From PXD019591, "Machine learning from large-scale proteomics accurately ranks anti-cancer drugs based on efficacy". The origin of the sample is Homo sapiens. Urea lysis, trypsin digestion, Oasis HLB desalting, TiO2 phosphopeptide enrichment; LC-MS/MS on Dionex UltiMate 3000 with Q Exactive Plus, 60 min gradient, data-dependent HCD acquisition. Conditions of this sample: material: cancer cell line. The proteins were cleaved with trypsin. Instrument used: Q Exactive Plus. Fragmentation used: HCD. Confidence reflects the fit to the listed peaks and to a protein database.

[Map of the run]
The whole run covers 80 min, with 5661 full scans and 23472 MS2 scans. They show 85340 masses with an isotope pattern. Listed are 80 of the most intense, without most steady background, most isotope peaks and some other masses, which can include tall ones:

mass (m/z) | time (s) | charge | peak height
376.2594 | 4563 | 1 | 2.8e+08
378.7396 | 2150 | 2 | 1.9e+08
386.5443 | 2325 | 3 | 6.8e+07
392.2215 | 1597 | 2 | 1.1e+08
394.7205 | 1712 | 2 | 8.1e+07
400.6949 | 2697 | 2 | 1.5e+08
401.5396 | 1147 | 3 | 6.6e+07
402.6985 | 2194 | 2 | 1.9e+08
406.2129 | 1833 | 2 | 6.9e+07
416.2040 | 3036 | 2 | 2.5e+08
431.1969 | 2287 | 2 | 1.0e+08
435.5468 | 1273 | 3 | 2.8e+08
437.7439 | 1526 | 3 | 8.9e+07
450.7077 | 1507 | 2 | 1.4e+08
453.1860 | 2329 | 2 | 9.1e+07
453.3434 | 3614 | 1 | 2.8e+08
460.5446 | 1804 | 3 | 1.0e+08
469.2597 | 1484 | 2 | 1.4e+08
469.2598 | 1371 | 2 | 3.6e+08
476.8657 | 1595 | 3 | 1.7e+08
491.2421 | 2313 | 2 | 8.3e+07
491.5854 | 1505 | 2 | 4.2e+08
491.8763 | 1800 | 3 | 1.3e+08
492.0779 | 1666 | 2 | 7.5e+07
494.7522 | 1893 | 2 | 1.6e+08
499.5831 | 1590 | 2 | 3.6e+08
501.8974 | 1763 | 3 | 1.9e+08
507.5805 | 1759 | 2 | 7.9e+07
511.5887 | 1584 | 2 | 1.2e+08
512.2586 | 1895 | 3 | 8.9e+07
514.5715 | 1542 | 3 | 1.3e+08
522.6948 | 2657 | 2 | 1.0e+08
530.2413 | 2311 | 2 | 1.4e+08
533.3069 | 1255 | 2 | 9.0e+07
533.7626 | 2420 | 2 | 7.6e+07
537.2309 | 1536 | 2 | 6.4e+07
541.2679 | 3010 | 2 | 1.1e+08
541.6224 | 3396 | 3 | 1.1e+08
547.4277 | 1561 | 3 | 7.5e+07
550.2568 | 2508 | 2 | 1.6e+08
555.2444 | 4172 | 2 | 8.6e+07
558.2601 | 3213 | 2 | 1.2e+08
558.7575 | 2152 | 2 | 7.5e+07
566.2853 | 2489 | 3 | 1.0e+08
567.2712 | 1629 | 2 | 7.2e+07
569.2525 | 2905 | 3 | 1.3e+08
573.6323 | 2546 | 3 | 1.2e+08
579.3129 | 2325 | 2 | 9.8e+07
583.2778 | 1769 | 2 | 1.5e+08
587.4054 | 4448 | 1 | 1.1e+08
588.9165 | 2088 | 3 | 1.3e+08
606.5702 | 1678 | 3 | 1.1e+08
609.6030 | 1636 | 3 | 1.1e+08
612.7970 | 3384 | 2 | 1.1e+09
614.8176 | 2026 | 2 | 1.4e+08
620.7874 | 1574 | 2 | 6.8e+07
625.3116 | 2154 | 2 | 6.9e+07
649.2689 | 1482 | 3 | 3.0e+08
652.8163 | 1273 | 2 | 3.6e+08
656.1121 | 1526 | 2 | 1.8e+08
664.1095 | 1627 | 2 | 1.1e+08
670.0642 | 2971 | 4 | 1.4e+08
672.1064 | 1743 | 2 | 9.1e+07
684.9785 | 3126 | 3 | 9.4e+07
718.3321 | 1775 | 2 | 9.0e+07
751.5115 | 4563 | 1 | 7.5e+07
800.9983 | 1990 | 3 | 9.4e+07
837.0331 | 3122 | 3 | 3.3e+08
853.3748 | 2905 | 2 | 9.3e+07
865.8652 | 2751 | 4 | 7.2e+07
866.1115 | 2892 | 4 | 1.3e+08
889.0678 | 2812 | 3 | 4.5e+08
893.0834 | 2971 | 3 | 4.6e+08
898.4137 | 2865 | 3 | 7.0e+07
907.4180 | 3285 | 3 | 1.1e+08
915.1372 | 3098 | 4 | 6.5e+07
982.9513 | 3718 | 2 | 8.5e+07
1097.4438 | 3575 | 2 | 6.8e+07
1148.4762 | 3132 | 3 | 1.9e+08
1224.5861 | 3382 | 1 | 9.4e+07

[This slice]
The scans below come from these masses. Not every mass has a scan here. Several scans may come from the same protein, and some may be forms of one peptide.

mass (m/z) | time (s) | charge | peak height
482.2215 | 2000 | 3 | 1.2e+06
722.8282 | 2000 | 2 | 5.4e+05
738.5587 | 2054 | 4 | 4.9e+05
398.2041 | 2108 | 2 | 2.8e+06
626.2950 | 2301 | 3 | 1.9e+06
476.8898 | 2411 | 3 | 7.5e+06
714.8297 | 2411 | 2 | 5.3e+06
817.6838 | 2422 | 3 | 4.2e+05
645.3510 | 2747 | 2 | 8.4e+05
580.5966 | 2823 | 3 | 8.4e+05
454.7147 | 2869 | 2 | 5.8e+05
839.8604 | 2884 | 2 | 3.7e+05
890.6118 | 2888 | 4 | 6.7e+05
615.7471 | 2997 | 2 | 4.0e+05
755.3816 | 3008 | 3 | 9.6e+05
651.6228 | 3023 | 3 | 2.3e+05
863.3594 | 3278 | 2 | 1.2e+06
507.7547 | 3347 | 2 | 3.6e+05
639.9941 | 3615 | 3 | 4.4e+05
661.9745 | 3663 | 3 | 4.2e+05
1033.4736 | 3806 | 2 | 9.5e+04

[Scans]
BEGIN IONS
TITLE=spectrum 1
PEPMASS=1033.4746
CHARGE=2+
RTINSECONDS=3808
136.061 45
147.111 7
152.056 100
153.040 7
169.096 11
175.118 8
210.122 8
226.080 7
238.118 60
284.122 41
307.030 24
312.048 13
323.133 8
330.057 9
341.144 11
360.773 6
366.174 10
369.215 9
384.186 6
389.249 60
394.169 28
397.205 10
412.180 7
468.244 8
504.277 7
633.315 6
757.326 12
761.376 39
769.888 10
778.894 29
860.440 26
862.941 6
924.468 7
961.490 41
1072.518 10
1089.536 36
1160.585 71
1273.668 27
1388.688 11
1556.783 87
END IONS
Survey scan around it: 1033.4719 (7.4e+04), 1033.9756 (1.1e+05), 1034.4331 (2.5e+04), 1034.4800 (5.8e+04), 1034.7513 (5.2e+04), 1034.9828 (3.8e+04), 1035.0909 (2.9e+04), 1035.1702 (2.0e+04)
Interpretation: SSS(ph)PAPADIAQTVQEDLRT [favoured] / SS(ph)SPAPADIAQTVQEDLRT [outside chance] / S(ph)SSPAPADIAQTVQEDLRT [outside chance]
Same sequence; the site is what is uncertain.
From: Ras GTPase-activating protein-binding protein 1 (G3BP1, Q13283)
Fragment matches, assuming the first: int PA at 169.096; int PAD at 284.122; b4-98 at 341.144; y3 at 389.249; int PADI at 397.205; b5-98 at 412.180; int PADIA at 468.244; y4 at 504.277; y5 at 633.315; y6 at 761.376; y14-18(2+) at 769.888; y14(2+) at 778.894; y7 at 860.440; y16(2+) at 862.941; y8 at 961.490; y9-17 at 1072.518; y9 at 1089.536; y10 at 1160.585; y11 at 1273.668; y12 at 1388.688; y14 at 1556.783

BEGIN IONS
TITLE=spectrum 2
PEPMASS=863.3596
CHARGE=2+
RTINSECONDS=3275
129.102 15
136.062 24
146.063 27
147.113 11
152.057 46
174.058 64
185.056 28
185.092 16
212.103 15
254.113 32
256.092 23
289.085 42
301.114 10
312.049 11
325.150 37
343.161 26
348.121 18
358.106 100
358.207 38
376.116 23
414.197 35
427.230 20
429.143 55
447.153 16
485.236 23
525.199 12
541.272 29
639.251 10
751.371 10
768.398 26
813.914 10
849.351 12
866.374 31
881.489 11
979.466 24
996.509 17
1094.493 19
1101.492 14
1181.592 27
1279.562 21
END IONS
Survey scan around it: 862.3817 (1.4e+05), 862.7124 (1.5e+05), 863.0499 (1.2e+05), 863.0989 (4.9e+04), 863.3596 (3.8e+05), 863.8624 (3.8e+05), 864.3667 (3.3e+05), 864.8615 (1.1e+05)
Interpretation: (ac)-MDSAGQDINLNS(ph)PNK [secure]
From: Tumor protein D54 (TPD52L2, O43399)
Fragment matches: y1-18 at 129.102; a1 at 146.063; y1 at 147.113; b1 at 174.058; int PN at 212.103; b2 at 289.085; int GQD at 301.114; int DIN at 343.161; a3 at 348.121; b3-18 at 358.106; y3 at 358.207; b3 at 376.116; int GQDI at 414.197; y4-98 at 427.230; b4-18 at 429.143; b4 at 447.153; y4 at 525.199; y5-98 at 541.272; y5 at 639.251; y7-98 at 768.398; y7-17 at 849.351; y7 at 866.374; y8-98 at 881.489; y8 at 979.466; y9-98 at 996.509; y9 at 1094.493; y11-98 at 1181.592; y11 at 1279.562

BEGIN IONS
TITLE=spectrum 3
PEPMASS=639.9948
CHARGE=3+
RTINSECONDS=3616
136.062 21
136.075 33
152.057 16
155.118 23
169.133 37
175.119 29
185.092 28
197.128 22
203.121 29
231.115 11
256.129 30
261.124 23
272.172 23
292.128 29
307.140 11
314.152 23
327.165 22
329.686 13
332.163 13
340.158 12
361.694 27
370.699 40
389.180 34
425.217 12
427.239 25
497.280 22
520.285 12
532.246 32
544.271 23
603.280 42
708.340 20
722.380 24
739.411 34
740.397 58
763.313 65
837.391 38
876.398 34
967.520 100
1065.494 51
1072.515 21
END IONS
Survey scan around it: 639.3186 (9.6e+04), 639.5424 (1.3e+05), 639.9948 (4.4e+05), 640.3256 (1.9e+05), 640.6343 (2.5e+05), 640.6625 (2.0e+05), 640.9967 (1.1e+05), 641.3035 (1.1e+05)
Interpretation: SRLS(ph)AIEIDIPVVSHTT [uncertain] / S(ph)RLSAIEIDIPVVSHTT [outside chance]
Same sequence; the site is what is uncertain.
From: Claudin-12 (CLDN12, P56749)
Fragment matches, assuming the first: int PV-28 at 169.133; int PV at 197.128; y3-18 at 340.158; y7-18(2+) at 361.694; y7(2+) at 370.699; y8(2+) at 427.239; b5-98 at 497.280; int PVVSH at 520.285; y5 at 544.271; b6 at 708.340; y7-18 at 722.380; b7-98 at 739.411; y7 at 740.397; b7 at 837.391; b9-98 at 967.520; b9 at 1065.494

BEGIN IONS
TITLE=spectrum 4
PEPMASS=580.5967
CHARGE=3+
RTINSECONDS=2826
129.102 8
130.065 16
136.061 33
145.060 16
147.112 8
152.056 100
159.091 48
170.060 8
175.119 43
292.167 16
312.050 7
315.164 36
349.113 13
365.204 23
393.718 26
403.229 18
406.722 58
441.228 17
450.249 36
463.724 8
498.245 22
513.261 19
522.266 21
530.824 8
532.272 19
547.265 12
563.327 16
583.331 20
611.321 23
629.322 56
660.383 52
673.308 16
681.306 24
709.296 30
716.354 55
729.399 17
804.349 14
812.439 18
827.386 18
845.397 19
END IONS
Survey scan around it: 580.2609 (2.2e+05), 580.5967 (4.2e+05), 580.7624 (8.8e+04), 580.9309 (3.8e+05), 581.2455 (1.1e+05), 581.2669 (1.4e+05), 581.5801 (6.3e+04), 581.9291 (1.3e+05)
Interpretation: TRNS(ph)GIWESPELDR [favoured] / T(ph)RNSGIWESPELDR [outside chance]
Same sequence; the site is what is uncertain.
From: Rho guanine nucleotide exchange factor 11 (ARHGEF11, O15085)
Fragment matches, assuming the first: immonium W at 159.091; y1 at 175.119; y5(2+) at 315.164; y3 at 403.229; b8-98(2+) at 463.724; b5-98 at 498.245; y4 at 532.272; b6-98 at 611.321; y5 at 629.322; a6 at 681.306; b6 at 709.296; y6 at 716.354; y7-18 at 827.386; y7 at 845.397

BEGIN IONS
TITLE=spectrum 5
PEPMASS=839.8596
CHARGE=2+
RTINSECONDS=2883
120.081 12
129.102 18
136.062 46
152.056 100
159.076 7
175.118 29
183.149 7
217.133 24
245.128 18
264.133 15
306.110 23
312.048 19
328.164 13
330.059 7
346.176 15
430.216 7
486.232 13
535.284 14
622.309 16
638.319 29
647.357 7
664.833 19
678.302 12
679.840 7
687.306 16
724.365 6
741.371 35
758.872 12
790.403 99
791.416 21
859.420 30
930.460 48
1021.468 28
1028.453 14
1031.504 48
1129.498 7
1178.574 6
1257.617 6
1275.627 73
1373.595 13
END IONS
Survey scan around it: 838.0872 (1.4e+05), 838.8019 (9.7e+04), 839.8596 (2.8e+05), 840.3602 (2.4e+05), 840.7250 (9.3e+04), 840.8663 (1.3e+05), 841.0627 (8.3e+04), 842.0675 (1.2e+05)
Interpretation: SAM(ox)PFTAS(ph)PASSTTAR [secure]
From: PDZ and LIM domain protein 1 (PDLIM1, O00151)
Fragment matches: immonium F at 120.081; b2 at 159.076; y1 at 175.118; int PF-28 at 217.133; int PF at 245.128; b3 at 306.110; int PFT-18 at 328.164; int PFT at 346.176; y9-98(2+) at 430.216; b5-64 at 486.232; y5 at 535.284; y6 at 622.309; y13-98(2+) at 638.319; y13-18(2+) at 678.302; y13(2+) at 687.306; y8 at 790.403; y9-98 at 859.420; y10-98 at 930.460; y10 at 1028.453; y11-98 at 1031.504; y11 at 1129.498; y12-98 at 1178.574; y13-98 at 1275.627; y13 at 1373.595

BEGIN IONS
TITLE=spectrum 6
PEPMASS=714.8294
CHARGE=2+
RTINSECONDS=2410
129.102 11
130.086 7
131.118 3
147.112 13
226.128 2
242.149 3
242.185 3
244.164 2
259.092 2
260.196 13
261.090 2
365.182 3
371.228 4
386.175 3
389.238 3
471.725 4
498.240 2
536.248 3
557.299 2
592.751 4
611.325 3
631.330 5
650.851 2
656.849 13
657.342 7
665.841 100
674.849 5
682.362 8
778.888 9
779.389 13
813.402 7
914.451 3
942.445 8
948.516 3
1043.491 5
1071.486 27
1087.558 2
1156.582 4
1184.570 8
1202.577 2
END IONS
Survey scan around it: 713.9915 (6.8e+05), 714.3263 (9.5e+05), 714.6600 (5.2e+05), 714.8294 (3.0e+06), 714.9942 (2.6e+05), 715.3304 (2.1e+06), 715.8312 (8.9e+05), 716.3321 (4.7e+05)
Interpretation: S(ph)RQGSLAMEELK [probable] / SRQGS(ph)LAMEELK [outside chance]
Same sequence; the site is what is uncertain.
From: Leukosialin (SPN, P16150)
Fragment matches, assuming the first: y1-18 at 129.102; y1-17 at 130.086; y1 at 147.112; b2-98 at 226.128; y2-18 at 242.185; int EE at 259.092; y2 at 260.196; int ME at 261.090; y3-18 at 371.228; y3 at 389.238; b9-98(2+) at 471.725; b5-98 at 498.240; b10-98(2+) at 536.248; b6-98 at 611.325; y11(2+) at 631.330; prec-98(2+) at 665.841; b7-98 at 682.362; b8-98 at 813.402; b9-98 at 942.445; b10-98 at 1071.486; y10-18 at 1087.558; b11-98 at 1184.570

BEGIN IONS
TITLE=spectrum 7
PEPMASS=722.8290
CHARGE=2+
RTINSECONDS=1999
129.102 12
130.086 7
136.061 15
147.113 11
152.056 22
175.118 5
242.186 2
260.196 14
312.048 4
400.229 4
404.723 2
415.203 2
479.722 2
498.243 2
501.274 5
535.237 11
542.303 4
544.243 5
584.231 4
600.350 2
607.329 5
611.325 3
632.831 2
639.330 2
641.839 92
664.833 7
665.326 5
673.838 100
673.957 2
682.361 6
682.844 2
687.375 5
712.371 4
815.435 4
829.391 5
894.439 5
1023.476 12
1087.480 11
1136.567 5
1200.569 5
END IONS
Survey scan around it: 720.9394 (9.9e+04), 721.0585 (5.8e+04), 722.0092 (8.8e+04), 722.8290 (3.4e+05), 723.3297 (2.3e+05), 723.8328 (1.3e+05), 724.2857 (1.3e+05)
Compared with scan 6, this peptide measures about 16.00 Da heavier. Shared peaks include that scan's y1 and y2. Moved by the same mass, divided by the ion's charge: scan 6's y11(2+) to 639.330.
Interpretation: S(ph)RQGSLAM(ox)EELK [probable] / SRQGS(ph)LAM(ox)EELK [outside chance]
Same sequence; the site is what is uncertain.
From: Leukosialin (SPN, P16150)
Fragment matches, assuming the first: y1-18 at 129.102; y1-17 at 130.086; y1 at 147.113; y2-18 at 242.186; y2 at 260.196; b8-98(2+) at 415.203; b9-98(2+) at 479.722; b5-98 at 498.243; b10-98(2+) at 544.243; b10-18(2+) at 584.231; y11-64(2+) at 607.329; b6-98 at 611.325; y11(2+) at 639.330; y5 at 665.326; prec-98(2+) at 673.838; b7-98 at 682.361; b8-98 at 829.391; b10-98 at 1087.480; b11-98 at 1200.569

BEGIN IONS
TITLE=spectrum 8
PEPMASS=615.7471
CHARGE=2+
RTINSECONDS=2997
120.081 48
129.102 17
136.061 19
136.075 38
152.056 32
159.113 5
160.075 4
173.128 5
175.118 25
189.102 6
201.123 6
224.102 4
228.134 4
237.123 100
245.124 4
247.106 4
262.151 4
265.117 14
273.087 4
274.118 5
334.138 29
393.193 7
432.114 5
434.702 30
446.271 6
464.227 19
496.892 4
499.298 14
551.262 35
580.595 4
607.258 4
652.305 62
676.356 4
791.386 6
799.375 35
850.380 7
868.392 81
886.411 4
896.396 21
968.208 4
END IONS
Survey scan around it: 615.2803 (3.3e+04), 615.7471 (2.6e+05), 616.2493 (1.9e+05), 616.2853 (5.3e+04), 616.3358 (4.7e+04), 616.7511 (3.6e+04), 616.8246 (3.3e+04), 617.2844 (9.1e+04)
Interpretation: TYS(ph)FTSAMSR [secure]
From: Ral GTPase-activating protein subunit alpha-2 (RALGAPA2, Q2PPJ7)
Fragment matches: immonium F at 120.081; immonium Y at 136.075; y1 at 175.118; a2 at 237.123; y2-17 at 245.124; b2-18 at 247.106; y2 at 262.151; b2 at 265.117; b3-98 at 334.138; y3 at 393.193; b3 at 432.114; y8-98(2+) at 434.702; y4 at 464.227; y5 at 551.262; y6 at 652.305; y7 at 799.375; y8-98 at 868.392

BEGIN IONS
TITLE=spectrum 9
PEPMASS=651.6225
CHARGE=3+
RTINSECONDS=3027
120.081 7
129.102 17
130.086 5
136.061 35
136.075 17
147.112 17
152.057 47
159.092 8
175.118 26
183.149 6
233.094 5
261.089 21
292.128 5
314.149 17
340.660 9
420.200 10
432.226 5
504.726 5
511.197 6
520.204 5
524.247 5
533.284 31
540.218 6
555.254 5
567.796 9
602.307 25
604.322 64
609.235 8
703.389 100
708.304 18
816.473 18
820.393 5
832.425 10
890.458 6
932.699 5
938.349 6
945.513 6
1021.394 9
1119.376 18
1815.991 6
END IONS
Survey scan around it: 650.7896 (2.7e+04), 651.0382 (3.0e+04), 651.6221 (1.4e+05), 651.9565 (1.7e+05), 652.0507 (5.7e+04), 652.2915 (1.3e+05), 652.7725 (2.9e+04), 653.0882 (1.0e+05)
Interpretation: HSNSNS(ph)VDDTIVALNMR [probable] / HS(ph)NSNSVDDTIVALNMR [outside chance] / HSNS(ph)NSVDDTIVALNMR [outside chance]
Same sequence; the site is what is uncertain.
From: Nuclear pore complex protein Nup98-Nup96 (NUP98, P52948)
Fragment matches, assuming the first: y1 at 175.118; y3 at 420.200; b10-98(2+) at 520.204; y4 at 533.284; b5 at 540.218; y5 at 604.322; b6-98 at 609.235; y6 at 703.389; b7-98 at 708.304; y7 at 816.473; b9-98 at 938.349; b10-18 at 1119.376

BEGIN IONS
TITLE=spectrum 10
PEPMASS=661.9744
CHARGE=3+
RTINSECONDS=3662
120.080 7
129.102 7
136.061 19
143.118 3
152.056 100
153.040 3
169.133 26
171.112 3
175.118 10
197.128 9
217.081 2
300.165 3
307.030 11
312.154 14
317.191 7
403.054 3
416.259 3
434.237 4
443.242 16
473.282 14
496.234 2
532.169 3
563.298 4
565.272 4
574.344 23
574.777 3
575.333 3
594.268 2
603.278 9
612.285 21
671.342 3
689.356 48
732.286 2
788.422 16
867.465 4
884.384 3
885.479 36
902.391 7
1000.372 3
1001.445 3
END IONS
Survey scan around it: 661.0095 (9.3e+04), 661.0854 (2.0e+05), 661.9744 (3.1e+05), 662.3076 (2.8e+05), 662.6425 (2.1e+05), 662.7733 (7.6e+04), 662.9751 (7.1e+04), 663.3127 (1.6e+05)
Interpretation: GLLSDS(ph)MTDVPVDTGVAAR [uncertain] / GLLS(ph)DSMTDVPVDTGVAAR [uncertain] / GLLSDSMT(ph)DVPVDTGVAAR [outside chance]
Same sequence; the site is what is uncertain.
From: Tumor protein D54 (TPD52L2, O43399)
Fragment matches, assuming the first: a2 at 143.118; b2 at 171.112; y1 at 175.118; y3-17 at 300.165; int DVP at 312.154; y3 at 317.191; y4 at 416.259; y9-18(2+) at 434.237; y9(2+) at 443.242; y5 at 473.282; y7-18 at 671.342; y7 at 689.356; y8 at 788.422; y9-18 at 867.465; y9 at 885.479; b9-98 at 902.391; b9 at 1000.372

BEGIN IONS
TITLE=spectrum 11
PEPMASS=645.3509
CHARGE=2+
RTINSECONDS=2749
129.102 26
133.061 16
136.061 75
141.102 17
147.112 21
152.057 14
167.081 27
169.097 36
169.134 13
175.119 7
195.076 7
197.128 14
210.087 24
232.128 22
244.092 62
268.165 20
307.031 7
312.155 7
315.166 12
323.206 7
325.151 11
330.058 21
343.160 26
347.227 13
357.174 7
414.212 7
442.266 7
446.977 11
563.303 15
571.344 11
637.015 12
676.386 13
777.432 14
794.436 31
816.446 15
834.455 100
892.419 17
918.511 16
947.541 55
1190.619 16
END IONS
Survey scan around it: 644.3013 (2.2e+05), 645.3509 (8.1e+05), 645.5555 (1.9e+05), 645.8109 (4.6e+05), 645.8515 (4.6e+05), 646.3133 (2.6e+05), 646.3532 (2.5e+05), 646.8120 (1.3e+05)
Interpretation: QDLSKEIESLK [probable]
From: Golgin subfamily B member 1 (GOLGB1, Q14789)
Fragment matches: y1-18 at 129.102; y1 at 147.112; b2 at 244.092; y3 at 347.227; b3 at 357.174; b10-18(2+) at 563.303; y5-18 at 571.344

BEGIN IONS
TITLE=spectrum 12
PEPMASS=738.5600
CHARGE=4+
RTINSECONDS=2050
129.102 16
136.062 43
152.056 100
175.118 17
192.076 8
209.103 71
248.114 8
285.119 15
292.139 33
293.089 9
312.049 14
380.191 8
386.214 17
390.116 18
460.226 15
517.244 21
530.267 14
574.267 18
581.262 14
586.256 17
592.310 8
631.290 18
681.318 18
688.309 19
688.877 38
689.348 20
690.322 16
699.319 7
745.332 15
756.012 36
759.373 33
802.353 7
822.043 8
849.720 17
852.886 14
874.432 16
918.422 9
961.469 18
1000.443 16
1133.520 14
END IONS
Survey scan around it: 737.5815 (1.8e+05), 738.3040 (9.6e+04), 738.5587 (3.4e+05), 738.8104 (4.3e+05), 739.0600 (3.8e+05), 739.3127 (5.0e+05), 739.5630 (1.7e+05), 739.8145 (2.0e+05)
Interpretation: AHT(ph)PTPGIYMGRPTHS(ph)GGGGGGGGGGGGGGGGR [uncertain] / AHT(ph)PTPGIYMGRPT(ph)HSGGGGGGGGGGGGGGGGR [outside chance] / AHT(ph)PT(ph)PGIYMGRPTHSGGGGGGGGGGGGGGGGR [outside chance]
Same sequence; the site is what is uncertain.
From: Transformer-2 protein homolog alpha (TRA2A, Q13595)
Fragment matches, assuming the first: y1 at 175.118; b2 at 209.103; b3-98 at 292.139; b3 at 390.116; y6 at 460.226; y7 at 517.244; y8 at 574.267; y9 at 631.290; y10 at 688.309; y11 at 745.332; y12 at 802.353; y23-98(2+) at 852.886; y28-98(2+) at 1133.520

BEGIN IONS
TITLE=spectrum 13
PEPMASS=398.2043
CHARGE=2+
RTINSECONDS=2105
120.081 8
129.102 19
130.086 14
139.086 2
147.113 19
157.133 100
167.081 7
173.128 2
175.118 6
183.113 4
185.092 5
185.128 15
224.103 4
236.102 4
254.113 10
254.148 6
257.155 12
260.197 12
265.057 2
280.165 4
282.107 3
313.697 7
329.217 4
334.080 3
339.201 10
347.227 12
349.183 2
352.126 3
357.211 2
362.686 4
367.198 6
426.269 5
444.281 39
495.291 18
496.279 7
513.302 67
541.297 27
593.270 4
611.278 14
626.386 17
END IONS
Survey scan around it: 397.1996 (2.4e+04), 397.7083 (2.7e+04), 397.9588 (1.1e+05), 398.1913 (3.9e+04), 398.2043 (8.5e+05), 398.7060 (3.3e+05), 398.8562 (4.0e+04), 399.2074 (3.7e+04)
Interpretation: AIS(ph)PSIK [probable]
From: Integrator complex subunit 1 (INTS1, Q8N201) (or a close relative)
Fragment matches: y1-18 at 129.102; y1-17 at 130.086; y1 at 147.113; a2 at 157.133; int PS-18 at 167.081; int PS at 185.092; b2 at 185.128; b3-98 at 254.148; y5-98(2+) at 257.155; y2 at 260.197; int S(ph)P at 265.057; y6-98(2+) at 313.697; y3-18 at 329.217; y3 at 347.227; b3 at 352.126; y6(2+) at 362.686; y4-18 at 426.269; y4 at 444.281; y5-98 at 513.302; y5-18 at 593.270; y5 at 611.278; y6-98 at 626.386

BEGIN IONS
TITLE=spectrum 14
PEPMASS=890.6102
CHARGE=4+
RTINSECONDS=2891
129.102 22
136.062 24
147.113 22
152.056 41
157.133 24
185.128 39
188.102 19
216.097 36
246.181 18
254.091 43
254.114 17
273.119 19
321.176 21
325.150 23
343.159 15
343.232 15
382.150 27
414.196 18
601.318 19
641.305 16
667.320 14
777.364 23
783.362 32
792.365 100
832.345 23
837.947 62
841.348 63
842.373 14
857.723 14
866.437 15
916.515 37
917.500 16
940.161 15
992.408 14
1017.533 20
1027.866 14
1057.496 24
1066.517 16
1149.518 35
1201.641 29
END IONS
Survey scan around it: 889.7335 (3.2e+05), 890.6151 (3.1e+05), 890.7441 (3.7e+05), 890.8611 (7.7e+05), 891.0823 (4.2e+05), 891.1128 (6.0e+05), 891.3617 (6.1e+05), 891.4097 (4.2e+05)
Interpretation: IALES(ph)EGRPEEQMESDNC(cam)SGGDDDWTHLSSK [outside chance] / IALESEGRPEEQMESDNC(cam)S(ph)GGDDDWTHLSSK [outside chance] / IALESEGRPEEQMESDNC(cam)SGGDDDWT(ph)HLSSK [outside chance] / IALESEGRPEEQMES(ph)DNC(cam)SGGDDDWTHLSSK [outside chance]
Same sequence; the site is what is uncertain.
From: Sequestosome-1 (SQSTM1, Q13501), if the peptide is right
Fragment matches, assuming the first: y1-18 at 129.102; y1 at 147.113; a2 at 157.133; b2 at 185.128; y3 at 321.176

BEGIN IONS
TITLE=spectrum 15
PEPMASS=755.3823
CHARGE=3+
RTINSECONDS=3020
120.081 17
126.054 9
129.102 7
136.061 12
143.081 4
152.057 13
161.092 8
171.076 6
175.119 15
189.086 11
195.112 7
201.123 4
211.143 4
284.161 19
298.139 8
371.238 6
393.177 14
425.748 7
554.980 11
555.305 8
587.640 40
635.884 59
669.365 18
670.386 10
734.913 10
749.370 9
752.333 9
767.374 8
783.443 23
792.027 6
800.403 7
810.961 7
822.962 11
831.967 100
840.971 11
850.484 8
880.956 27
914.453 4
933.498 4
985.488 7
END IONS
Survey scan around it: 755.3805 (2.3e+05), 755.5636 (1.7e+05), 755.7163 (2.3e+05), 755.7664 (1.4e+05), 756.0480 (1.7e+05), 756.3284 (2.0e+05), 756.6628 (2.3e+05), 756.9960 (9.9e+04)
Interpretation: TSISDPPES(ph)PPLLPPREPVR [probable]
From: Son of sevenless homolog 1 (SOS1, Q07889)
Fragment matches: a2 at 161.092; b2-18 at 171.076; y1 at 175.119; b2 at 189.086; int PP at 195.112; int SI at 201.123; int PL at 211.143; b3-18 at 284.161; y3 at 371.238; y7(2+) at 425.748; y11(2+) at 635.884; y13-98(2+) at 734.913; prec-18(3+) at 749.370; y14-98(2+) at 783.443; y15-98(2+) at 831.967; y7 at 850.484; y15(2+) at 880.956

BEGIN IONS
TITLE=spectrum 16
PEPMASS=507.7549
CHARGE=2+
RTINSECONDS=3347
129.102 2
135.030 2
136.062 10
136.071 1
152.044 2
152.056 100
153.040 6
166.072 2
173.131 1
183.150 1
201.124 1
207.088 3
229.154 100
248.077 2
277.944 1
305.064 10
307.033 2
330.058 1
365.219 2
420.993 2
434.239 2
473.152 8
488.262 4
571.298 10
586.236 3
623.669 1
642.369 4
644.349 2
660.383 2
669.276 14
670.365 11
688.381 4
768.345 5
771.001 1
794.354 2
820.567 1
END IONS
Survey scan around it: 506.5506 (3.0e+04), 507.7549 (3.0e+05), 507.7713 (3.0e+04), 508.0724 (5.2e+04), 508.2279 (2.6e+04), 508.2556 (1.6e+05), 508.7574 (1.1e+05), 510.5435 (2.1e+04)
Interpretation: HS(ph)PALTVPL [secure]
From: Protein CBFA2T2 (CBFA2T2, O43439)
Fragment matches: int TV at 201.124; b2-98 at 207.088; y2 at 229.154; b2 at 305.064; b4 at 473.152; b5-98 at 488.262; b5 at 586.236; b6-18 at 669.276; b7-98 at 688.381; b7-18 at 768.345

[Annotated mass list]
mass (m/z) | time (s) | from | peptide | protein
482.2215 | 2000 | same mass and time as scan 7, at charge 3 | S(ph)RQGSLAM(ox)EELK (site uncertain) | SPN
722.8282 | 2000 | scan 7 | S(ph)RQGSLAM(ox)EELK (site uncertain) | SPN
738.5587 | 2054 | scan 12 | AHT(ph)PTPGIYMGRPTHS(ph)GGGGGGGGGGGGGGGGR (site uncertain) | TRA2A
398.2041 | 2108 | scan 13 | AIS(ph)PSIK | INTS1 (or a close relative)
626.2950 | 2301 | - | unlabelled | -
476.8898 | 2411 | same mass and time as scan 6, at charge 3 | S(ph)RQGSLAMEELK (site uncertain) | SPN
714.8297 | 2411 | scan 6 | S(ph)RQGSLAMEELK (site uncertain) | SPN
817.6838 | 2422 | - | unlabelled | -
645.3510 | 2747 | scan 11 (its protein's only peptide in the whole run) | QDLSKEIESLK | GOLGB1 (rests on one peptide)
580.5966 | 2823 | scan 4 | TRNS(ph)GIWESPELDR (site uncertain) | ARHGEF11
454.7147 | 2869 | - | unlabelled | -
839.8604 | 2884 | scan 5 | SAM(ox)PFTAS(ph)PASSTTAR | PDLIM1
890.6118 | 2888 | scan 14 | IALES(ph)EGRPEEQMESDNC(cam)SGGDDDWTHLSSK (only a guess) | SQSTM1, if the peptide is right
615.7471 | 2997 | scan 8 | TYS(ph)FTSAMSR | RALGAPA2
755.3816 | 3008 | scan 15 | TSISDPPES(ph)PPLLPPREPVR | SOS1
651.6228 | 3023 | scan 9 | HSNSNS(ph)VDDTIVALNMR (site uncertain) | NUP98
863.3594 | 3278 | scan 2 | (ac)-MDSAGQDINLNS(ph)PNK | TPD52L2
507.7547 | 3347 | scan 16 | HS(ph)PALTVPL | CBFA2T2
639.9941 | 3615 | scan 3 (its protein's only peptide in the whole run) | SRLS(ph)AIEIDIPVVSHTT (site uncertain) | CLDN12 (rests on one peptide)
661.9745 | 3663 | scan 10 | GLLSDS(ph)MTDVPVDTGVAAR (site uncertain) | TPD52L2
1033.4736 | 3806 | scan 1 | SSS(ph)PAPADIAQTVQEDLRT (site uncertain) | G3BP1

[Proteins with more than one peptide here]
- Scans 2 and 10: 2 peptides of Tumor protein D54 (TPD52L2, O43399). These scans cover residues 1-34 of its 206 residues.